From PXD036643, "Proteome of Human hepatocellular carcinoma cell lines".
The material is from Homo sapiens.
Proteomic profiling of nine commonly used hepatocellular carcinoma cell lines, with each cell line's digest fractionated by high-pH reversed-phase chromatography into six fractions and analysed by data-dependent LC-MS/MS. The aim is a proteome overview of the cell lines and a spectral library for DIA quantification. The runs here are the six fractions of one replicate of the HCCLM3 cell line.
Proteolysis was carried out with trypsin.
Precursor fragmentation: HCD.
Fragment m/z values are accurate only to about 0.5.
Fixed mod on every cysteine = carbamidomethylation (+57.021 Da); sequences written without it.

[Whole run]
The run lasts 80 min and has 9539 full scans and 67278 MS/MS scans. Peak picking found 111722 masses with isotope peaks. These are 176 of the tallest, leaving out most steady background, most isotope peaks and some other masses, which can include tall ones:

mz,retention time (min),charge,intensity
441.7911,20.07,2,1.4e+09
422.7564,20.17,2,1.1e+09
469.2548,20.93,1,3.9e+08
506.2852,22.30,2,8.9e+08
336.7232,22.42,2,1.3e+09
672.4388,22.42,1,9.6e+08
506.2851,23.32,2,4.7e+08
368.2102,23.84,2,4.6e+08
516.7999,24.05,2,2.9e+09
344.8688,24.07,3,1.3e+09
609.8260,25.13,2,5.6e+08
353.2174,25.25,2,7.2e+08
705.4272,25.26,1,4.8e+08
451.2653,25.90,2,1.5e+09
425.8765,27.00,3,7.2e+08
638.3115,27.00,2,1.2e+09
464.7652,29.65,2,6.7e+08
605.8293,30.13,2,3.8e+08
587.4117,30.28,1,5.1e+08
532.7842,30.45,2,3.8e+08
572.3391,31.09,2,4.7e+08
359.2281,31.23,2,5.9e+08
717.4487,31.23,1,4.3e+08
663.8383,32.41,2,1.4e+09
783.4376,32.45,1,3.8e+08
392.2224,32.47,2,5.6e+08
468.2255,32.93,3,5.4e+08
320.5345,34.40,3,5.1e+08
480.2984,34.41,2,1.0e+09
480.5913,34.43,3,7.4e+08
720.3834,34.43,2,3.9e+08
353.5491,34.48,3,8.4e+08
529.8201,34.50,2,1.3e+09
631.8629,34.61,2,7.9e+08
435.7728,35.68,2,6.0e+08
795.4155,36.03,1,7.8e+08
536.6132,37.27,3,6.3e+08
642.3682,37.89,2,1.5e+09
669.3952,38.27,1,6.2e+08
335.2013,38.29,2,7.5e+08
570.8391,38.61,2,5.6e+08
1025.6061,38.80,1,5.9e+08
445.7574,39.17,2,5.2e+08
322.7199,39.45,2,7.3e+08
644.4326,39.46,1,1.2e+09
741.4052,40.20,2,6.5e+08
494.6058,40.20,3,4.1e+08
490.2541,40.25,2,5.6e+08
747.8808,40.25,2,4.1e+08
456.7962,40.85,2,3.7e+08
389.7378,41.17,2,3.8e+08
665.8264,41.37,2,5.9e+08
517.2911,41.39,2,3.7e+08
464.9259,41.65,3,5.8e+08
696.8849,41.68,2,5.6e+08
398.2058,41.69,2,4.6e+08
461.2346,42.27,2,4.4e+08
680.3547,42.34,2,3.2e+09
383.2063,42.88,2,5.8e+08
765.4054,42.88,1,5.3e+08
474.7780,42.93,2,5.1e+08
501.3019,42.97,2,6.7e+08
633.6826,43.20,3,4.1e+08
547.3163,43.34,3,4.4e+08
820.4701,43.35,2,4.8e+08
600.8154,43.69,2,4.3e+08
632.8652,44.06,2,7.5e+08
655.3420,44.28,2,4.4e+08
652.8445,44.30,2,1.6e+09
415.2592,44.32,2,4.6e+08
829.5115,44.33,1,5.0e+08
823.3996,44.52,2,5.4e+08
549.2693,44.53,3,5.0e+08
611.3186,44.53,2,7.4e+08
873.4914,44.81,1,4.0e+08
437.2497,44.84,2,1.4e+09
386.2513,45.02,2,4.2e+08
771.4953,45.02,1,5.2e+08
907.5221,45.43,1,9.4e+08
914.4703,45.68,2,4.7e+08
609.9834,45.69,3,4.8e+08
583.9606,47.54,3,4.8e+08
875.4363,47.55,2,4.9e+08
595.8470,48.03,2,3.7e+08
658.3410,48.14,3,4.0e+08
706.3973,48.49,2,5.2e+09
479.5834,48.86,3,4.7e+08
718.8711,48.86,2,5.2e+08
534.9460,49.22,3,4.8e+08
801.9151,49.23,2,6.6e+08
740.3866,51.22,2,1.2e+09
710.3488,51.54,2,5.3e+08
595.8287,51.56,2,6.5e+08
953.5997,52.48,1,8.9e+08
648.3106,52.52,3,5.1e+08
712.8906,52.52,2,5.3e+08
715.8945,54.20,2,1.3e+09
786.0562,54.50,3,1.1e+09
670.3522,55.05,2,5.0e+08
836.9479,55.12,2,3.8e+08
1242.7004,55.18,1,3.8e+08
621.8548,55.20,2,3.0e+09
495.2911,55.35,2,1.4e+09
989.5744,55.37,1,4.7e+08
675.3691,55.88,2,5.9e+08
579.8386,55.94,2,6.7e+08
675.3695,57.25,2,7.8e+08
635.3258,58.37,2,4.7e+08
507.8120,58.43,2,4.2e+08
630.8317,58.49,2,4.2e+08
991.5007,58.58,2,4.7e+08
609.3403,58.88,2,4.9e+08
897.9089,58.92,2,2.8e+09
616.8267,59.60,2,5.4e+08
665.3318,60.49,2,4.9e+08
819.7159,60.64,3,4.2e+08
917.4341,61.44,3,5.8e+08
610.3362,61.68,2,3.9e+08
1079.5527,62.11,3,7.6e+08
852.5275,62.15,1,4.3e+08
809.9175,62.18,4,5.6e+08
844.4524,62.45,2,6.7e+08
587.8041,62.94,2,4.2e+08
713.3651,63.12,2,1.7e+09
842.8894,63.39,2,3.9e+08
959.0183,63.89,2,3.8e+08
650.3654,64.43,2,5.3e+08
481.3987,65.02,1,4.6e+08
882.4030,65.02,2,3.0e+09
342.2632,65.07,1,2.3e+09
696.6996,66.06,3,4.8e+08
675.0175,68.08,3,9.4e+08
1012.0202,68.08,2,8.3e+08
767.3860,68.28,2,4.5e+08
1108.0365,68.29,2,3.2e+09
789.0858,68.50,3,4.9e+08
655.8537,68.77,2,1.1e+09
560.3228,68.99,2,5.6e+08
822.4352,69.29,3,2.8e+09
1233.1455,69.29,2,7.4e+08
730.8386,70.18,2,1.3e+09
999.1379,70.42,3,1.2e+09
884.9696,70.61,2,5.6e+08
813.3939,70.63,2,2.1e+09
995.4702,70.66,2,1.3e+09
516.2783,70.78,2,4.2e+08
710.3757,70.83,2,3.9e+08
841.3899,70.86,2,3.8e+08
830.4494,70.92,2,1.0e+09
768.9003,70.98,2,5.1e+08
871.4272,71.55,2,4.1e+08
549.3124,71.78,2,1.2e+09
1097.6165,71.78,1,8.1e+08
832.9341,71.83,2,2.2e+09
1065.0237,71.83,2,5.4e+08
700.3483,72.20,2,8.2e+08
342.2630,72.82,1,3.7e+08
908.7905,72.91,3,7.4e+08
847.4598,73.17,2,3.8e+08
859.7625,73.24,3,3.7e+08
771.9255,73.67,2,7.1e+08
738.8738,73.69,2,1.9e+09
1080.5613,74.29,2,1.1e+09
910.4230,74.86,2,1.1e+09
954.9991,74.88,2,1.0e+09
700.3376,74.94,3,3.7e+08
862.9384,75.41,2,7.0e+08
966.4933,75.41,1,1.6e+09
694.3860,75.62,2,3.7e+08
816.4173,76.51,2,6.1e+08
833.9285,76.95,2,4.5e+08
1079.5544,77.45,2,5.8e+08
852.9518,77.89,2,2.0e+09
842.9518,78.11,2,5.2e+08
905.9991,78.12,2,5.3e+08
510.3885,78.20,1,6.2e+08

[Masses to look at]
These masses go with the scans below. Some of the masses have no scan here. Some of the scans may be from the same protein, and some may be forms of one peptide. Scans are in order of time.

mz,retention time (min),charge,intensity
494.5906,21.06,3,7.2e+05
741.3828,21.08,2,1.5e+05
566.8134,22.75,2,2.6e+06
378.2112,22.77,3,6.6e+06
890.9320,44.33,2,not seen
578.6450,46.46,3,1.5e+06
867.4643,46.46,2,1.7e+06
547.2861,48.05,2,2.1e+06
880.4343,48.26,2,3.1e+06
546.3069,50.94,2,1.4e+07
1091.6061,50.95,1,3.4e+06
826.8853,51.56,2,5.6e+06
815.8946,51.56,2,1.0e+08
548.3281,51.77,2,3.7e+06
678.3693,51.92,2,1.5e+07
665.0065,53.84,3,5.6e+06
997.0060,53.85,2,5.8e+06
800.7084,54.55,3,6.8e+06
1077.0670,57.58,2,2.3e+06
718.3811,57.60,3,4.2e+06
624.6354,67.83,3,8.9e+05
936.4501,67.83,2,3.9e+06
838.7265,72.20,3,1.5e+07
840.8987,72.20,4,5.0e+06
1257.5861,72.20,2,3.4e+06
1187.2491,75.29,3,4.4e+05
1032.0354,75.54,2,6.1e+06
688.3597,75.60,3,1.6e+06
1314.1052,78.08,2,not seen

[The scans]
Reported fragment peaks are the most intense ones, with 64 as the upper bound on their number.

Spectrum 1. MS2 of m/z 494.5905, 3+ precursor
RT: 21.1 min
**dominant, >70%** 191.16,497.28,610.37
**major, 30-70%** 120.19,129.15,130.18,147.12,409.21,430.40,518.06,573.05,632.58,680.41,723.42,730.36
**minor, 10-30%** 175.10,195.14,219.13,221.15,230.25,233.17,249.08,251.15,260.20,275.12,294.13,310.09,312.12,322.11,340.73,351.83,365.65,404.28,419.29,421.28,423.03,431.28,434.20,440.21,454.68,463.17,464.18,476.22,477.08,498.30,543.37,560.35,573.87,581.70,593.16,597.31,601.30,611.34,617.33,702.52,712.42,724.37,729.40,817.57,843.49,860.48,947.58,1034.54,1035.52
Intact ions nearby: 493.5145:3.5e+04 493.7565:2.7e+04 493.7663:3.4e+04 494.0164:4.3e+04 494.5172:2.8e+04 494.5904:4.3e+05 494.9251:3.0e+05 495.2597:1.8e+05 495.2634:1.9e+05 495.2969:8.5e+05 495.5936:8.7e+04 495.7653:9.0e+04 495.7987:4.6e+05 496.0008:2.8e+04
Assignment: AFTQSSHLIGHQR - firm, 99%
Interpreted peaks: y(1) (175.10) | y(3) (440.21) | y(4) (497.28) | y(5) (610.37) | y(6) (723.42) | y(7) (860.48) | y(8) (947.58) | y(9) (1034.54) | y(9)++ (518.06) | y(11)++ (632.58) | b(2) (219.13) | b(6)++ (312.12) | y(7)-NH3 (843.49) | a(2) (191.16) | imm. F (120.19) | y(4) isotope (498.30) | y(5) isotope (611.34) | y(6) isotope (724.37) | y(9) isotope (1035.52)

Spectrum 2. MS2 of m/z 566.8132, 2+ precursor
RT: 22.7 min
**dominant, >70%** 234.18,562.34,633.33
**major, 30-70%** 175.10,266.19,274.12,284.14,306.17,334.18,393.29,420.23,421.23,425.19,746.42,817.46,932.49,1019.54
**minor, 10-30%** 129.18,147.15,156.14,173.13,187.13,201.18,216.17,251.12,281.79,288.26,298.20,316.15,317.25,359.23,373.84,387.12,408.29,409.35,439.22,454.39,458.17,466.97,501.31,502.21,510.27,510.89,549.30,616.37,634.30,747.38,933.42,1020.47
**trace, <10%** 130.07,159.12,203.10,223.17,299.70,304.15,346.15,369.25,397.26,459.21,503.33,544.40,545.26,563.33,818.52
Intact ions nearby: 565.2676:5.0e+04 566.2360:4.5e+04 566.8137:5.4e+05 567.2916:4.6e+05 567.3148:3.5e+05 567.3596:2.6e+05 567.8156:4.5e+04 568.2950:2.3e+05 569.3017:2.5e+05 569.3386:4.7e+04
Assignment: ISDALAHHLR - firm, 99%
Interpreted peaks: y(1) (175.10) | y(2) (288.26) | y(3) (425.19) | y(4) (562.34) | y(5) (633.33) | y(6) (746.42) | y(6)++ (373.84) | y(7) (817.46) | y(7)++ (409.35) | y(8) (932.49) | y(8)++ (466.97) | y(9) (1019.54) | y(9)++ (510.27) | b(2) (201.18) | b(3) (316.15) | b(4) (387.12) | y(4)-H2O (544.40) | b(3)-H2O (298.20) | b(4)-H2O (369.25) | a(2) (173.13) | a(4) (359.23) | y(4) isotope (563.33) | y(5) isotope (634.30) | y(6) isotope (747.38) | y(7) isotope (818.52) | y(8) isotope (933.42) | y(9) isotope (1020.47)

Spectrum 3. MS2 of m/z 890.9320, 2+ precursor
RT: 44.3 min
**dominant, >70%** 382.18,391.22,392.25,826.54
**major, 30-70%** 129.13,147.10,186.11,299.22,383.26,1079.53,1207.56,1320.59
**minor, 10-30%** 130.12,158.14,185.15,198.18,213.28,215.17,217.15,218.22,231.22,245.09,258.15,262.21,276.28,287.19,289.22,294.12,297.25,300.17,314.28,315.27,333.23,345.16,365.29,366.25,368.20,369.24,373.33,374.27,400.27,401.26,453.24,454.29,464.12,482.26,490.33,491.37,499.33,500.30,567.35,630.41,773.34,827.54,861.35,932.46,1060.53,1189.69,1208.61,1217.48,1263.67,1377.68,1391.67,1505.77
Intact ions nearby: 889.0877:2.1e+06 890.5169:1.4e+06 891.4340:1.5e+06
Assignment: KFNALFAQGNYSEAAK plus a sodium ion in place of a proton (+21.982 Da), site not determined - good, 90%
Interpreted peaks: y(1) (147.10) | y(3) (289.22) | y(8) (861.35) | y(10) (1060.53) | y(11) (1207.56) | y(12) (1320.59) | y(13) (1391.67) | y(14) (1505.77) | b(2) (276.28) | y(1)-H2O (129.13) | b(2)-H2O (258.15) | b(3)-NH3 (373.33) | y(11) isotope (1208.61)

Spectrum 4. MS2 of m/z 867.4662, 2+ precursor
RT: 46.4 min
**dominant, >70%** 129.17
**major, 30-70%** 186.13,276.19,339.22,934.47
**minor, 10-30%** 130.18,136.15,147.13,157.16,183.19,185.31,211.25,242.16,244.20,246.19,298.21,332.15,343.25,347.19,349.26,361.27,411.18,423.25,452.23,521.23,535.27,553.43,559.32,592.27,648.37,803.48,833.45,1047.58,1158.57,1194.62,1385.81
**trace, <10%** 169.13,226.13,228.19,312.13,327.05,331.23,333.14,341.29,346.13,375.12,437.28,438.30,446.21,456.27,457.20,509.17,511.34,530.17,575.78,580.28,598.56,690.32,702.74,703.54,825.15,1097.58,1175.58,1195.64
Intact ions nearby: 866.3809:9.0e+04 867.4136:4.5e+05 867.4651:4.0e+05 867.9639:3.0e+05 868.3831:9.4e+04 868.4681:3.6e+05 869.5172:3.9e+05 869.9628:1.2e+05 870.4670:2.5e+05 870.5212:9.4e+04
Assignment: YGKPLQLTLQACDVK - firm, 99%
Interpreted peaks: y(1) (147.13) | y(2) (246.19) | y(3) (361.27) | y(4) (521.23) | y(5) (592.27) | y(7) (833.45) | y(8) (934.47) | y(9) (1047.58) | y(10) (1175.58) | y(12) (1385.81) | b(3) (349.26) | b(4) (446.21) | b(5) (559.32) | y(1)-H2O (129.17) | y(2)-H2O (228.19) | y(3)-H2O (343.25) | y(10)-NH3 (1158.57) | b(3)-H2O (331.23) | b(3)-NH3 (332.15)

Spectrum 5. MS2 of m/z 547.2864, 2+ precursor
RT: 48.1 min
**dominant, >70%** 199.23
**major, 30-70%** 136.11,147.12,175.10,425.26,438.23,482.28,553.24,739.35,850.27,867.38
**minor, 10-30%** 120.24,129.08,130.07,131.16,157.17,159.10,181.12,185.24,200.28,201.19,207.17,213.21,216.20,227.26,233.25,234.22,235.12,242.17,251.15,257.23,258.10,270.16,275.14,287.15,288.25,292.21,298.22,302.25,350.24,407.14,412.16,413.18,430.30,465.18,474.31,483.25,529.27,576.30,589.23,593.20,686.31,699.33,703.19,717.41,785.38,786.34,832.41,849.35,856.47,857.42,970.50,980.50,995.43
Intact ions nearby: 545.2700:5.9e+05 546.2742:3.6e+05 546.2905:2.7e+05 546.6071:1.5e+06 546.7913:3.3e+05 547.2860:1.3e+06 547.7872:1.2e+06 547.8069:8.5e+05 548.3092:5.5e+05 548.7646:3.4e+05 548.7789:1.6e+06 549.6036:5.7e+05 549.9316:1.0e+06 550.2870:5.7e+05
Assignment: LLQWDYQK - firm, 99%
Interpreted peaks: y(1) (147.12) | y(2) (275.14) | y(3) (438.23) | y(4) (553.24) | y(5) (739.35) | y(6) (867.38) | y(7) (980.50) | b(2) (227.26) | y(1)-H2O (129.08) | y(1)-NH3 (130.07) | y(2)-H2O (257.23) | y(2)-NH3 (258.10) | y(6)-H2O (849.35) | a(2) (199.23) | imm. Y (136.11) | imm. W (159.10)

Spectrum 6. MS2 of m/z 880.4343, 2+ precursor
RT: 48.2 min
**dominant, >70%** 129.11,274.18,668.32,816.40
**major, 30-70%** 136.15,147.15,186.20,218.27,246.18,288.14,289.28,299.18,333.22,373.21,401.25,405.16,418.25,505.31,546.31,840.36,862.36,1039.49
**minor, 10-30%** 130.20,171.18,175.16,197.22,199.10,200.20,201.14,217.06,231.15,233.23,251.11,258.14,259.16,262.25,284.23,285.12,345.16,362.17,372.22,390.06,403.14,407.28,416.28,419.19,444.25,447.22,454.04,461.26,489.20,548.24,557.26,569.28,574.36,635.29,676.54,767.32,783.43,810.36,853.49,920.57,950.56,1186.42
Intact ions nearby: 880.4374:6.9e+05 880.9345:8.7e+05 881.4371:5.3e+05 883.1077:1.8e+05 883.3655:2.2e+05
Relative to scan 3, this peptide measures about 21.00 Da lighter. Recurring here: that scan's y(1) and y(3). Shifted by that mass: scan 3's y(8) to 840.36, y(10) to 1039.49, y(11) to 1186.42.
Assignment: KFNALFAQGN[Deamidated]YSEAAK - firm, 98%
Interpreted peaks: y(1) (147.15) | y(2) (218.27) | y(3) (289.28) | y(4) (418.25) | y(5) (505.31) | y(6) (668.32) | y(7) (783.43) | y(8) (840.36) | y(10) (1039.49) | y(11) (1186.42) | y(15)++ (816.40) | b(4) (461.26) | b(5) (574.36) | b(8) (920.57) | y(1)-H2O (129.11) | y(2)-H2O (200.20) | y(4)-NH3 (401.25) | b(2)-H2O (258.14) | b(3)-H2O (372.22) | b(3)-NH3 (373.21) | b(4)-NH3 (444.25) | b(5)-NH3 (557.26) | a(3) (362.17) | imm. Y (136.15)

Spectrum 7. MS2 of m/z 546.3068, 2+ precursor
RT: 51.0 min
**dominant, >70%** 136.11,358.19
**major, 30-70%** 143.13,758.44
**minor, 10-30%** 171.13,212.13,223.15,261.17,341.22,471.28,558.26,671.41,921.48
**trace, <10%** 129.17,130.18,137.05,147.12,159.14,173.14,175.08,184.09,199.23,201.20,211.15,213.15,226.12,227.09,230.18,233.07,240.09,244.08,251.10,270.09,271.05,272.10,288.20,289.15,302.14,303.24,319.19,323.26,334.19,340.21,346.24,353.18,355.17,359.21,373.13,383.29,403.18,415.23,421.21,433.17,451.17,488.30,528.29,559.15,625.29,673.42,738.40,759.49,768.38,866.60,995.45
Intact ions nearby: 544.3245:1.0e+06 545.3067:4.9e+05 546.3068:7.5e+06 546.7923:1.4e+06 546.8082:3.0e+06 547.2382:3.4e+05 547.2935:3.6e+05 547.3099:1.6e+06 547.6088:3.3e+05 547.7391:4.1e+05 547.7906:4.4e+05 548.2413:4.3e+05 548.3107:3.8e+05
Assignment: GLYSISLPNK - firm, 99%
Interpreted peaks: y(1) (147.12) | y(2) (261.17) | y(3) (358.19) | y(4) (471.28) | y(5) (558.26) | y(6) (671.41) | y(7) (758.44) | y(8) (921.48) | b(2) (171.13) | b(3) (334.19) | b(4) (421.21) | y(1)-H2O (129.17) | y(2)-NH3 (244.08) | y(3)-H2O (340.21) | y(3)-NH3 (341.22) | b(4)-H2O (403.18) | a(2) (143.13) | imm. Y (136.11) | y(3) isotope (359.21) | y(5) isotope (559.15) | y(7) isotope (759.49)

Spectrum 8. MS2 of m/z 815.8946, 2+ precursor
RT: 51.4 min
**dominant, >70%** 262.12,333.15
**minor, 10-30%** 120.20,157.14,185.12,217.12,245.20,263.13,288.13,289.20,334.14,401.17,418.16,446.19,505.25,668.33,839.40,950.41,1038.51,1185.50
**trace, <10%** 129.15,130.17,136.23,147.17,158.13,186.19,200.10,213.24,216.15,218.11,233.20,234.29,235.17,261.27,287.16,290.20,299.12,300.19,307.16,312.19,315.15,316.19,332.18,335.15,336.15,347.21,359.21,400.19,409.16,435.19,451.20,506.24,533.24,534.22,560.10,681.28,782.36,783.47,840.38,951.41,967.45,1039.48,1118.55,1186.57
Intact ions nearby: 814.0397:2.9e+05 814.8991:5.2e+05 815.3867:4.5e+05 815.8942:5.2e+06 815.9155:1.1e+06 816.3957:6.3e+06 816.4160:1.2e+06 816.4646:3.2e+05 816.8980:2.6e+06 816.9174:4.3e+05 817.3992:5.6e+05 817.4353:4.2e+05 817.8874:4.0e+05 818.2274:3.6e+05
Relative to scan 6, this peptide measures about 129.08 Da lighter. The peaks in common include that scan's y(1), y(2), y(3), y(4), y(5) and y(6).
Assignment: FNALFAQGNYSEAAK - firm, 99%
Interpreted peaks: y(1) (147.17) | y(2) (218.11) | y(3) (289.20) | y(4) (418.16) | y(5) (505.25) | y(6) (668.33) | y(7) (782.36) | y(8) (839.40) | y(9) (967.45) | y(10) (1038.51) | y(11) (1185.50) | b(2) (262.12) | b(3) (333.15) | b(4) (446.19) | y(1)-H2O (129.15) | y(2)-H2O (200.10) | y(4)-H2O (400.19) | y(4)-NH3 (401.17) | y(9)-NH3 (950.41) | b(2)-NH3 (245.20) | b(3)-H2O (315.15) | b(3)-NH3 (316.19) | imm. Y (136.23) | y(5) isotope (506.24) | y(8) isotope (840.38) | y(9)-NH3 isotope (951.41) | y(10) isotope (1039.48) | y(11) isotope (1186.57)

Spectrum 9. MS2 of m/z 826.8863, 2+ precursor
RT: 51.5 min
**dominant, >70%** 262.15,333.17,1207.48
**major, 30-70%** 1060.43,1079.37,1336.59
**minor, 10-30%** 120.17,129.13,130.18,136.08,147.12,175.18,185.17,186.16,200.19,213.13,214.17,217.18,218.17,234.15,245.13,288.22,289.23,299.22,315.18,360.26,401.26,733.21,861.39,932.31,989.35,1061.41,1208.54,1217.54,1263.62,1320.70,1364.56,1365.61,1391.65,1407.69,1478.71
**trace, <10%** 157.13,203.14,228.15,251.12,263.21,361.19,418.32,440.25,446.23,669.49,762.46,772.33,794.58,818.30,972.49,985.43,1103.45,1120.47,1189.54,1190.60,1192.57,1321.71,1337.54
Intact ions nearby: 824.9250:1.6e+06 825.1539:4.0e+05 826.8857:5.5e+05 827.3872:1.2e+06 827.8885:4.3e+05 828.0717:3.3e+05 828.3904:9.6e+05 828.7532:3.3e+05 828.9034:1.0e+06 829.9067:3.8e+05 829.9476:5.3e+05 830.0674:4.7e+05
Relative to scan 8, this peptide measures about 21.98 Da heavier. Shared peaks include that scan's b(2), b(3), b(4), y(1), y(2) and y(3). Shifted by that mass: scan 8's y(4) to 440.25, y(8) to 861.39, y(9) to 989.35, y(10) to 1060.43, y(11) to 1207.48.
Assignment: FNALFAQGNYSEAAK + a sodium ion in place of a proton (+21.982 Da) (site open) - good, 90%
Interpreted peaks: y(1) (147.12) | y(2) (218.17) | y(3) (289.23) | y(4) (440.25) | y(8) (861.39) | y(9) (989.35) | y(10) (1060.43) | y(11) (1207.48) | y(12) (1320.70) | y(13) (1391.65) | b(2) (262.15) | b(3) (333.17) | b(4) (446.23) | b(12) (1364.56) | y(1)-H2O (129.13) | y(2)-H2O (200.19) | y(11)-H2O (1189.54) | b(2)-NH3 (245.13) | b(3)-H2O (315.18) | a(2) (234.15) | a(4) (418.32) | a(12) (1336.59) | a(13) (1407.69) | a(14) (1478.71) | imm. Y (136.08) | y(10) isotope (1061.41) | y(11) isotope (1208.54) | y(12) isotope (1321.71) | b(12) isotope (1365.61)

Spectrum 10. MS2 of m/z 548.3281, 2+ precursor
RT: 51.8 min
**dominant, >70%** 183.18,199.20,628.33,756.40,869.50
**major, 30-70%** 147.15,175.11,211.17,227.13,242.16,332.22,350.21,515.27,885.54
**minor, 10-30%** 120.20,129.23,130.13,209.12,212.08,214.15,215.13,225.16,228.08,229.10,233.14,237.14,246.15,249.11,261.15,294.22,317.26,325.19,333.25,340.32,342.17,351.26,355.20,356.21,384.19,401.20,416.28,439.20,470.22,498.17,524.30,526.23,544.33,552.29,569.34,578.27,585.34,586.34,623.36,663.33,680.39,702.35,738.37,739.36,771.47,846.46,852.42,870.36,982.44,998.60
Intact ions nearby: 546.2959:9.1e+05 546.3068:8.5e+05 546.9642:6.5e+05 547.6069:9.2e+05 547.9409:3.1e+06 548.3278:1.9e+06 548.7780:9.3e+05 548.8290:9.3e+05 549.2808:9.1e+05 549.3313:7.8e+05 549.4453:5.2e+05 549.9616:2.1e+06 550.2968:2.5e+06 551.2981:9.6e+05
Assignment: PLNNLQVAVK - firm, 99%
Interpreted peaks: y(1) (147.15) | y(2) (246.15) | y(3) (317.26) | y(4) (416.28) | y(5) (544.33) | y(7) (771.47) | y(8) (885.54) | y(9) (998.60) | b(2) (211.17) | b(3) (325.19) | b(4) (439.20) | b(5) (552.29) | b(6) (680.39) | b(6)-NH3 (663.33) | a(2) (183.18) | a(5) (524.30)

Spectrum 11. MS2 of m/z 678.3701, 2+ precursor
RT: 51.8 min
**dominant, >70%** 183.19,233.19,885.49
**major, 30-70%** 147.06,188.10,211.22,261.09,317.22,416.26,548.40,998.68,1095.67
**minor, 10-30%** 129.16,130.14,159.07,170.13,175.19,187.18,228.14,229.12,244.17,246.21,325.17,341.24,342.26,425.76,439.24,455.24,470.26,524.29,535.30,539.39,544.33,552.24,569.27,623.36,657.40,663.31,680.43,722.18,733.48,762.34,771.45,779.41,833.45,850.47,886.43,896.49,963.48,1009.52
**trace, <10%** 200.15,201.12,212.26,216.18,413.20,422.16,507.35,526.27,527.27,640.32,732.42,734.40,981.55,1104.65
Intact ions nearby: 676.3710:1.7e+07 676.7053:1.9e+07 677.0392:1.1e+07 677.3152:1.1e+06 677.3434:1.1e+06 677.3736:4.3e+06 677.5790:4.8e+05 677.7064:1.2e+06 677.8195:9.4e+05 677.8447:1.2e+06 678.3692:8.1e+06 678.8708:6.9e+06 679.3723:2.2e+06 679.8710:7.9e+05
Compared with scan 10, this peptide measures about 260.08 Da heavier. Shared peaks include scan 10's y(1), y(2), y(3), y(4), y(5), y(7), y(8) and y(9).
Assignment: MEPLNNLQVAVK - firm, 99%
Interpreted peaks: y(1) (147.06) | y(2) (246.21) | y(3) (317.22) | y(4) (416.26) | y(5) (544.33) | y(6) (657.40) | y(7) (771.45) | y(8) (885.49) | y(9) (998.68) | y(10) (1095.67) | y(10)++ (548.40) | b(2) (261.09) | y(1)-H2O (129.16) | y(2)-H2O (228.14) | y(5)-H2O (526.27) | y(9)-NH3 (981.55) | a(2) (233.19) | y(8) isotope (886.43)

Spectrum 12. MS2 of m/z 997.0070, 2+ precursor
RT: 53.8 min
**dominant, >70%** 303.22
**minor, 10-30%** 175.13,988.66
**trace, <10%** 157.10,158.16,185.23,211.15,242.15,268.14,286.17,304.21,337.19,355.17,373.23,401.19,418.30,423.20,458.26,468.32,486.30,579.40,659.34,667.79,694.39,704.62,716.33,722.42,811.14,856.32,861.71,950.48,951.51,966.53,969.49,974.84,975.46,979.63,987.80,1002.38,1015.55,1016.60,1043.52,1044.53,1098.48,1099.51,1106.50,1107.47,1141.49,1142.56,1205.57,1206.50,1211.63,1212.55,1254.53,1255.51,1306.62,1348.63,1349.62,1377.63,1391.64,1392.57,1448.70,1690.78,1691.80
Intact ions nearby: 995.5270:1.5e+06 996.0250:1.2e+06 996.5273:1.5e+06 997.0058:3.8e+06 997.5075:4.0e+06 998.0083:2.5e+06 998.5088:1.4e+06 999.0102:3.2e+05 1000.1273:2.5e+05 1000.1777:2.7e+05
Assignment: LASTLVHLGEYQAAVDGAR plus a sodium ion in place of a proton (+21.982 Da), site not determined - good, 90%
Interpreted peaks: y(1) (175.13) | y(3) (303.22) | y(4) (418.30) | y(7) (659.34) | y(9) (950.48) | b(2) (185.23) | b(4) (373.23) | b(5) (486.30) | b(7) (722.42) | b(10) (1043.52) | b(16) (1690.78) | y(1)-NH3 (158.16) | y(3)-NH3 (286.17) | y(4)-NH3 (401.19) | y(11)-NH3 (1141.49) | y(12)-NH3 (1254.53) | y(13)-NH3 (1391.64) | b(4)-H2O (355.17) | b(5)-H2O (468.32) | a(5) (458.26) | a(7) (694.39) | a(10) (1015.55) | b(10) isotope (1044.53) | y(11)-NH3 isotope (1142.56) | y(12)-NH3 isotope (1255.51) | y(13)-NH3 isotope (1392.57) | b(16) isotope (1691.80)

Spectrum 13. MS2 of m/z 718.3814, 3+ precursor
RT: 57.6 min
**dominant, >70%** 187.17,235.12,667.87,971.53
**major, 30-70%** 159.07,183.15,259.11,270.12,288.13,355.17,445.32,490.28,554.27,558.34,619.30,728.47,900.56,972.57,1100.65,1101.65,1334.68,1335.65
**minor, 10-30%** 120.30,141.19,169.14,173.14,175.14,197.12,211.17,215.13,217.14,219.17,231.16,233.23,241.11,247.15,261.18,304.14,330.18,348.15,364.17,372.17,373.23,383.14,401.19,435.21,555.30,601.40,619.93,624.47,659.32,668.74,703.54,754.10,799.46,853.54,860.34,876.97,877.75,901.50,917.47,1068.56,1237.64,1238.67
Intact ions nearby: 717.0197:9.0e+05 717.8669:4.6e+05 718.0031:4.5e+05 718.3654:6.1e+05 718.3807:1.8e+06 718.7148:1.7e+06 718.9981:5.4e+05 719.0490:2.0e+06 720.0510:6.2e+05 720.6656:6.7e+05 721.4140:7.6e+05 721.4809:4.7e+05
Assignment: GETIFVTAPHEATAGIIGVNR - firm, 99%
Interpreted peaks: y(1) (175.14) | y(4) (445.32) | y(5) (558.34) | y(7) (728.47) | y(8) (799.46) | y(9) (900.56) | y(10) (971.53) | y(11) (1100.65) | y(12) (1237.64) | y(12)++ (619.30) | y(13) (1334.68) | y(13)++ (667.87) | y(14)++ (703.54) | y(15)++ (754.10) | y(17)++ (876.97) | b(2) (187.17) | b(3) (288.13) | b(4) (401.19) | b(2)-H2O (169.14) | b(3)-H2O (270.12) | b(4)-H2O (383.14) | a(2) (159.07) | y(9) isotope (901.50) | y(10) isotope (972.57) | y(11) isotope (1101.65) | y(12) isotope (1238.67) | y(13) isotope (1335.65)

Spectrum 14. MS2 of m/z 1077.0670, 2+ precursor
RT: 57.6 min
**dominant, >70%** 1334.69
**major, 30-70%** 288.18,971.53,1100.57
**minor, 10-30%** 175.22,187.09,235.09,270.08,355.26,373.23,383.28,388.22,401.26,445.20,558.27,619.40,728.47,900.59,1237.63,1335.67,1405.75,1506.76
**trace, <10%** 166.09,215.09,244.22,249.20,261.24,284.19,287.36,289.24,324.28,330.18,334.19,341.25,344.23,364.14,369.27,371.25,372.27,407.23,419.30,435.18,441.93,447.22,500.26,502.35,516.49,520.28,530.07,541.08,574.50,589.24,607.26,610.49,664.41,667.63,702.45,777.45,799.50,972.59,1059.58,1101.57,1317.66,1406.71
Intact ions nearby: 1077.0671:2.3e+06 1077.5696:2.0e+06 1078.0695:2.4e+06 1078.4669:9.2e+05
The same neutral mass as scan 13, in a different charge state and at about the same time. Recurring here: scan 13's y(5), y(7), y(8), y(9), y(10), y(11), y(12) and y(13).
Assignment: GETIFVTAPHEATAGIIGVNR - firm, 99%
Interpreted peaks: y(1) (175.22) | y(3) (388.22) | y(4) (445.20) | y(5) (558.27) | y(7) (728.47) | y(8) (799.50) | y(9) (900.59) | y(10) (971.53) | y(11) (1100.57) | y(12) (1237.63) | y(13) (1334.69) | y(14) (1405.75) | y(15) (1506.76) | b(2) (187.09) | b(3) (288.18) | b(4) (401.26) | y(3)-NH3 (371.25) | y(13)-NH3 (1317.66) | b(3)-H2O (270.08) | b(4)-H2O (383.28) | a(4) (373.23) | a(5) (520.28) | y(12)++ or a(6) (619.40) | y(10) isotope (972.59) | y(11) isotope (1101.57) | y(13) isotope (1335.67) | y(14) isotope (1406.71)

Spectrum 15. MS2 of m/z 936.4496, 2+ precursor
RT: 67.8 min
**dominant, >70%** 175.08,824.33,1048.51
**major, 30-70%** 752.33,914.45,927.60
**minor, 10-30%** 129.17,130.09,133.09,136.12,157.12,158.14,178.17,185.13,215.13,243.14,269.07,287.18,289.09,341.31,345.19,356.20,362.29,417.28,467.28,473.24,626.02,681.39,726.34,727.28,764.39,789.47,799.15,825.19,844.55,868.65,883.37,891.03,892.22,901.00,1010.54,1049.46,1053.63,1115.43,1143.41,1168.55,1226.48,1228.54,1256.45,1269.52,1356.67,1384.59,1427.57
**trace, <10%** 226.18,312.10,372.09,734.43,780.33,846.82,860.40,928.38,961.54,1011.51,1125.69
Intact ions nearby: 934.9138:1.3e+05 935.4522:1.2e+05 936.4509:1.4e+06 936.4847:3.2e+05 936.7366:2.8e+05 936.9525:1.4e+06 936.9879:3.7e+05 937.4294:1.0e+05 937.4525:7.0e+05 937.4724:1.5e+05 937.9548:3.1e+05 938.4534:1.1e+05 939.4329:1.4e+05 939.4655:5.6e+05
Assignment: ALCQITDSTMLQAIER, carrying a sodium ion in place of a proton (+21.982 Da) at an undetermined site - good, 90%
Interpreted peaks: y(1) (175.08) | y(3) (417.28) | y(7) (860.40) | y(8) (961.54) | y(9) (1048.51) | y(13)++ (764.39) | y(14)++ (844.55) | y(15)++ (901.00) | b(2) (185.13) | b(3) (345.19) | b(4) (473.24) | b(7) (824.33) | b(10) (1143.41) | b(11) (1256.45) | b(12) (1384.59) | y(11)-NH3 (1269.52) | a(8) (883.37) | a(10) (1115.43) | a(11) (1228.54) | a(2) or y(1)-H2O (157.12) | prec-H2O++ (927.60) | b(7) isotope (825.19) | y(9) isotope (1049.46)

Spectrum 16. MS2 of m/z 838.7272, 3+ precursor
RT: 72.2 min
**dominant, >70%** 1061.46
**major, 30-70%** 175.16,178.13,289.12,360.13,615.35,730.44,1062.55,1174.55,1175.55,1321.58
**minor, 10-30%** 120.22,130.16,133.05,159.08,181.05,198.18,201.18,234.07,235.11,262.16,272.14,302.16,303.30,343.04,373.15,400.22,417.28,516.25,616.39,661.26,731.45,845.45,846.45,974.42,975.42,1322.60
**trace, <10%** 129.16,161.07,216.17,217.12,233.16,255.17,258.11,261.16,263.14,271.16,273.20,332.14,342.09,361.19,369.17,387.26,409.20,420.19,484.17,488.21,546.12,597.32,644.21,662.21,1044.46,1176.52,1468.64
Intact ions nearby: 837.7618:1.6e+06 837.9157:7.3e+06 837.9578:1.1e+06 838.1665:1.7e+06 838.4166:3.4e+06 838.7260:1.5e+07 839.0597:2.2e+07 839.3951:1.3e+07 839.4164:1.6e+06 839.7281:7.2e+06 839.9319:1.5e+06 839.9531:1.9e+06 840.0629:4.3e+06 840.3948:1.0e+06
Assignment: CQAWDLGTNFFLSEDDVVNKR - firm, 99%
Interpreted peaks: y(1) (175.16) | y(3) (417.28) | y(4) (516.25) | y(5) (615.35) | y(6) (730.44) | y(7) (845.45) | y(8) (974.42) | y(9) (1061.46) | y(10) (1174.55) | y(11) (1321.58) | y(12) (1468.64) | b(2) (289.12) | b(3) (360.13) | b(4) (546.12) | b(5) (661.26) | y(3)-NH3 (400.22) | y(9)-NH3 (1044.46) | b(2)-H2O (271.16) | b(2)-NH3 (272.14) | b(3)-H2O (342.09) | b(3)-NH3 (343.04) | b(5)-NH3 (644.21) | a(1) (133.05) | a(2) (261.16) | a(3) (332.14) | b(10)++ or y(5)-H2O (597.32) | imm. F (120.22) | imm. W (159.08) | b(3) isotope (361.19) | y(5) isotope (616.39) | y(6) isotope (731.45) | y(7) isotope (846.45) | y(8) isotope (975.42) | y(9) isotope (1062.55) | y(10) isotope (1175.55)

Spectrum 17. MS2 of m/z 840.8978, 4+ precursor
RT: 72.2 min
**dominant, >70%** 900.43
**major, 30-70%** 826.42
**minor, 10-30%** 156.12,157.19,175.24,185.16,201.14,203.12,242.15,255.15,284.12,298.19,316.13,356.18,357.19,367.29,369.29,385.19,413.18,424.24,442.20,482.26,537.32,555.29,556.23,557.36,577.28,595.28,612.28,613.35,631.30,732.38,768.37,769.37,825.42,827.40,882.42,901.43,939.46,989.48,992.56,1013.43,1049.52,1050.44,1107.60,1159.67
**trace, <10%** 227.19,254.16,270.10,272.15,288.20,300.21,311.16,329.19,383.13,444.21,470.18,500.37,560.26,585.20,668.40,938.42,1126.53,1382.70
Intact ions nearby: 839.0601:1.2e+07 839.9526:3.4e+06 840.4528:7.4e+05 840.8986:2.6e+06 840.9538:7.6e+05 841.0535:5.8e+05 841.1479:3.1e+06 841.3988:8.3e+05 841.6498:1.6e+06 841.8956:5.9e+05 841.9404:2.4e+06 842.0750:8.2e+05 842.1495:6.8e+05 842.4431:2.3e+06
Assignment: SDLQMAVLSFEKDDDHN[Deamidated]GHIDFITAASNLR - fair, 70% or something else - speculative, 30%
Interpreted peaks: y(1) (175.24) | y(2) (288.20) | y(5) (560.26) | y(6) (631.30) | y(7) (732.38) | y(9) (992.56) | y(10) (1107.60) | b(2) (203.12) | b(3) (316.13) | b(4) (444.21) | y(1)-H2O (157.19) | y(2)-H2O (270.10) | y(3)-NH3 (385.19) | y(6)-H2O (613.35) | b(3)-H2O (298.19)

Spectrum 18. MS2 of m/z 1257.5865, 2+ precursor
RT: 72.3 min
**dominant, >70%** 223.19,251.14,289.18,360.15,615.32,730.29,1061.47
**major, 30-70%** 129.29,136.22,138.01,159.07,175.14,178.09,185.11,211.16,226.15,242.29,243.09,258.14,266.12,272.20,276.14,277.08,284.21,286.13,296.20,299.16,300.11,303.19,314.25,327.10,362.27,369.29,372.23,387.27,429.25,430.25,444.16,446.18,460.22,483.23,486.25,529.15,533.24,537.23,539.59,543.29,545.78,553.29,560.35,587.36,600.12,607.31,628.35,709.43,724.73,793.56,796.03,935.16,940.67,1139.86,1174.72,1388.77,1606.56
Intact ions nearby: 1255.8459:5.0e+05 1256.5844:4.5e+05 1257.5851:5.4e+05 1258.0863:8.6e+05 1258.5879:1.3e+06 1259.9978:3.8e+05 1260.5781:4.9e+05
The same neutral mass as scan 16, at another charge and at about the same time. Recurring here: scan 16's b(2), b(3), y(1), y(5), y(6), y(9) and y(10).
Assignment: CQAWDLGTNFFLSEDDVVNKR - good, 90%
Interpreted peaks: y(1) (175.14) | y(2) (303.19) | y(5) (615.32) | y(6) (730.29) | y(9) (1061.47) | y(10) (1174.72) | b(2) (289.18) | b(3) (360.15) | imm. W (159.07)

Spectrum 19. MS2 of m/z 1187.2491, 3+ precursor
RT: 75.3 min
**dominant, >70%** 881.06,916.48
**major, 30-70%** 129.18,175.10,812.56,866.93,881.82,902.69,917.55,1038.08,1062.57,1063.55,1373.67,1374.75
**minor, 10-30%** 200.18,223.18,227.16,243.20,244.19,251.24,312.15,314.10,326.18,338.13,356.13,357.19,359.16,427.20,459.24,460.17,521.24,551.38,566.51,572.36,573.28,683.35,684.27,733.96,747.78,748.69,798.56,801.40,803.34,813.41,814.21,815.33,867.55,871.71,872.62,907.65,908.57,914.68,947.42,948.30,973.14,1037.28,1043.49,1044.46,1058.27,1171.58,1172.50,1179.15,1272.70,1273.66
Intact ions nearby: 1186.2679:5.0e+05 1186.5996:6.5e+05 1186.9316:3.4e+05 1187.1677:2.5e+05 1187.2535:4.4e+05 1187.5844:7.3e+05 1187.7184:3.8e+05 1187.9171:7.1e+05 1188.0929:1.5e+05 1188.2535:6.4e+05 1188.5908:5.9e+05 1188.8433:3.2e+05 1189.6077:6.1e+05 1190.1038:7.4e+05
Assignment: HLNRPTLDDSSEEEHAIEITTQEITQLFHR - firm, 99%
Interpreted peaks: y(1) (175.10) | y(2) (312.15) | y(3) (459.24) | y(4) (572.36) | y(6) (801.40) | y(8) (1043.49) | y(9) (1171.58) | y(10) (1272.70) | y(11) (1373.67) | b(2) (251.24) | b(4) (521.24) | b(8) (947.42) | b(9) (1062.57) | b(13)++ (747.78) | b(14)++ (812.56) | b(15)++ (881.06) | b(16)++ (916.48) | b(17)++ (973.14) | a(2) (223.18) | y(5)-NH3 or b(12)++ (683.35) | b(8) isotope (948.30) | b(9) isotope (1063.55) | y(9) isotope (1172.50) | y(10) isotope (1273.66) | y(11) isotope (1374.75)

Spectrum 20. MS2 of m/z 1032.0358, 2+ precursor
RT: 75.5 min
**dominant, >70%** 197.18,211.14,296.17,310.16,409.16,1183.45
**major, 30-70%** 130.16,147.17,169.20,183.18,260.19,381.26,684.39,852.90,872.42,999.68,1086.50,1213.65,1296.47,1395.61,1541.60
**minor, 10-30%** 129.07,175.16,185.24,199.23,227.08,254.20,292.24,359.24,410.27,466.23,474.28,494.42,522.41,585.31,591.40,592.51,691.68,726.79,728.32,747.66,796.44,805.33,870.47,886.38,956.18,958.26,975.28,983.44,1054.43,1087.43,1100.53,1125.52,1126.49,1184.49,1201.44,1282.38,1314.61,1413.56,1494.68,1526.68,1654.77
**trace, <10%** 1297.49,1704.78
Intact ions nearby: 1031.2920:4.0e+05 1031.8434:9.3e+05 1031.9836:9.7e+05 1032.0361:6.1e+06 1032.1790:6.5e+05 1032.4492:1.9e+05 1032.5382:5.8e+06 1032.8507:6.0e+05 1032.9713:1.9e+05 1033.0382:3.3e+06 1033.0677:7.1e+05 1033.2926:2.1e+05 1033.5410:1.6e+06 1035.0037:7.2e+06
Assignment: LPVVIGGLLDVDCSEDVIK, carrying a sodium ion in place of a proton (+21.982 Da) at an undetermined site - good, 90%
Interpreted peaks: y(1) (147.17) | y(2) (260.19) | y(3) (359.24) | y(4) (474.28) | y(9) (1086.50) | y(10) (1201.44) | y(11) (1314.61) | y(14) (1541.60) | y(15) (1654.77) | b(2) (211.14) | b(3) (310.16) | b(4) (409.16) | b(5) (522.41) | b(12) (1213.65) | b(16) (1704.78) | y(1)-H2O (129.07) | y(5)-H2O (585.31) | b(3)-H2O (292.24) | a(2) (183.18) | a(4) (381.26) | a(5) (494.42) | b(4) isotope (410.27) | y(9) isotope (1087.43)

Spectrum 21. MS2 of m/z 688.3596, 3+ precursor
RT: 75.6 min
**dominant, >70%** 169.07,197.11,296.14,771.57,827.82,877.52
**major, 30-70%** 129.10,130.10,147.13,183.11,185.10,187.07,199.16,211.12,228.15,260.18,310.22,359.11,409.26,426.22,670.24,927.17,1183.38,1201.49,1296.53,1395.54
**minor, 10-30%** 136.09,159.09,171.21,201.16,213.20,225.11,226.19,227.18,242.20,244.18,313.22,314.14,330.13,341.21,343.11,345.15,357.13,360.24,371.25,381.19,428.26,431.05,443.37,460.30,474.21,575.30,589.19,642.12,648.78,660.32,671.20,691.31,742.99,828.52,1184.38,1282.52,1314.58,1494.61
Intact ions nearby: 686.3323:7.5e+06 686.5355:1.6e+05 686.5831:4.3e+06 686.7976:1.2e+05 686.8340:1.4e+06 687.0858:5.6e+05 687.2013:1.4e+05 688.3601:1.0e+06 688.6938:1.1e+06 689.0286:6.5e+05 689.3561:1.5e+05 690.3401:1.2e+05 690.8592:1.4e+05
The same neutral mass as scan 20, in a different charge state and at about the same time. A modification may sit on another residue here, which would move the fragments between the two sites. Recurring here: that scan's b(3), b(4), y(1), y(2), y(3), y(4), y(10) and y(11).
Assignment: LPVVIGGLLDVDCSEDVIK, carrying a sodium ion in place of a proton (+21.982 Da) at an undetermined site - good, 90%
Interpreted peaks: y(1) (147.13) | y(2) (260.18) | y(3) (359.11) | y(4) (474.21) | y(5)++ (313.22) | y(10) (1201.49) | y(11) (1314.58) | y(13)++ (742.99) | y(14)++ (771.57) | y(15)++ (827.82) | y(16)++ (877.52) | y(17)++ (927.17) | b(2) (211.12) | b(3) (310.22) | b(4) (409.26) | y(1)-H2O (129.10) | y(2)-H2O (242.20) | y(3)-H2O (341.21) | y(11)-H2O++ (648.78) | a(2) (183.11)

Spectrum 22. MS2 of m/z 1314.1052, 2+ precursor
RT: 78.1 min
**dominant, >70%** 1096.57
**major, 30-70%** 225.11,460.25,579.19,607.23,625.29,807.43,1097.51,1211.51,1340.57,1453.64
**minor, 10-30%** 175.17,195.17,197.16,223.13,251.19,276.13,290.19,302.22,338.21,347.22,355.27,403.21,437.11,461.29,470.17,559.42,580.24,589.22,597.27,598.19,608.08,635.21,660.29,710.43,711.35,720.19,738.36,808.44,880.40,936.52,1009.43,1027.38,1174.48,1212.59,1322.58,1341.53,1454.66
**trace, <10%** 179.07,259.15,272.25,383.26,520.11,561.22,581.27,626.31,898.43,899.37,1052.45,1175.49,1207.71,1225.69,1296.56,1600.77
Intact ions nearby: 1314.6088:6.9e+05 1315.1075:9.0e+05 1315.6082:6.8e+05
Assignment: ETGLSHLCEFIEDCEFTVLATR - firm, 99%
Interpreted peaks: y(1) (175.17) | y(2) (276.13) | y(3) (347.22) | y(4) (460.25) | y(5) (559.42) | y(6) (660.29) | y(7) (807.43) | y(8) (936.52) | y(9) (1096.57) | y(10) (1211.51) | y(11) (1340.57) | y(12) (1453.64) | y(13) (1600.77) | b(6) (625.29) | b(7) (738.36) | b(8) (898.43) | b(9) (1027.38) | b(10) (1174.48) | y(2)-NH3 (259.15) | y(11)-H2O (1322.58) | b(4)-H2O (383.26) | b(5)-H2O (470.17) | b(6)-H2O (607.23) | b(8)-H2O (880.40) | b(9)-H2O (1009.43) | a(6) (597.27) | a(7) (710.43) | y(4) isotope (461.29) | b(6)-H2O isotope (608.08) | b(6) isotope (626.31) | y(7) isotope (808.44) | y(9) isotope (1097.51) | b(10) isotope (1175.49) | y(10) isotope (1212.59) | y(11) isotope (1341.53) | y(12) isotope (1454.66)

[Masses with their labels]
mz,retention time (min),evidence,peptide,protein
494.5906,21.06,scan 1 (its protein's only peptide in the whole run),AFTQSSHLIGHQR,ZNF274 (rests on one peptide)
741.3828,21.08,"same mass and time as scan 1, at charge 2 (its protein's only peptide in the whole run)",AFTQSSHLIGHQR,ZNF274 (rests on one peptide)
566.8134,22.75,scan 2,ISDALAHHLR,ADNP
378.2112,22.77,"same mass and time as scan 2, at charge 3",ISDALAHHLR,ADNP
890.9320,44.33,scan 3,KFNALFAQGNYSEAAK + a sodium ion in place of a proton (+21.982 Da) (site open),CLTC
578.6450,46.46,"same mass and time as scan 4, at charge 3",YGKPLQLTLQACDVK,ZZEF1
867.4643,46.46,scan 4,YGKPLQLTLQACDVK,ZZEF1
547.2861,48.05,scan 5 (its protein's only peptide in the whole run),LLQWDYQK,TCP11L2 (rests on one peptide)
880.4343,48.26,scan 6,KFNALFAQGN[Deamidated]YSEAAK,CLTC
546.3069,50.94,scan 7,GLYSISLPNK,HACD2
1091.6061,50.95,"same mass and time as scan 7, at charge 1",GLYSISLPNK,HACD2
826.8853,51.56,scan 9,FNALFAQGNYSEAAK + a sodium ion in place of a proton (+21.982 Da) (site open),CLTC
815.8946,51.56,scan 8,FNALFAQGNYSEAAK,CLTC
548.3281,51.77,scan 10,PLNNLQVAVK,AP2B1 (or a close relative)
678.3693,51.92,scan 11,MEPLNNLQVAVK,AP2B1 (or a close relative)
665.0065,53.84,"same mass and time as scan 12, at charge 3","LASTLVHLGEYQAAVDGAR plus a sodium ion in place of a proton (+21.982 Da), site not determined",CLTC
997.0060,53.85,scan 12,LASTLVHLGEYQAAVDGAR + a sodium ion in place of a proton (+21.982 Da) (site open),CLTC
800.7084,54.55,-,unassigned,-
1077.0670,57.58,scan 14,GETIFVTAPHEATAGIIGVNR,CLTC
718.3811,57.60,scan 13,GETIFVTAPHEATAGIIGVNR,CLTC
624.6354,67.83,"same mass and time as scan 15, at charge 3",ALCQITDSTMLQAIER with a sodium ion in place of a proton (+21.982 Da) (unlocalised),COPG1
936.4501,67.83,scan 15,"ALCQITDSTMLQAIER and a sodium ion in place of a proton (+21.982 Da), position not fixed by the fragments",COPG1
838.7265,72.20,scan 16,CQAWDLGTNFFLSEDDVVNKR,UBA6
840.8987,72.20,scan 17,SDLQMAVLSFEKDDDHN[Deamidated]GHIDFITAASNLR (uncertain),"UBA6, if the peptide is right"
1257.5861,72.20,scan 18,CQAWDLGTNFFLSEDDVVNKR,UBA6
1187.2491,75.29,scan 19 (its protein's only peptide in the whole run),HLNRPTLDDSSEEEHAIEITTQEITQLFHR,STX16 (rests on one peptide)
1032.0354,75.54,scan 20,LPVVIGGLLDVDCSEDVIK with a sodium ion in place of a proton (+21.982 Da) (unlocalised),CLTC
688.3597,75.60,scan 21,LPVVIGGLLDVDCSEDVIK with a sodium ion in place of a proton (+21.982 Da); the site is not settled,CLTC
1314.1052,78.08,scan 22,ETGLSHLCEFIEDCEFTVLATR,COPG1

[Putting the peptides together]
- Scans 3, 6, 8, 9, 12, 13, 14, 20 and 21: 5 peptides of Clathrin heavy chain 1 (CLTC, Q00610). These scans cover residues 300-320, 367-382, 812-830 and 1227-1245 of its 1675 residues.
- Scans 10 and 11: 2 peptides of AP-2 complex subunit beta (AP2B1, P63010). These scans cover residues 797-808 of its 937 residues. Each could also come from a close relative.
- Scans 15 and 22: 2 peptides of Coatomer subunit gamma-1 (COPG1, Q9Y678). These scans cover residues 127-142 and 433-454 of its 874 residues.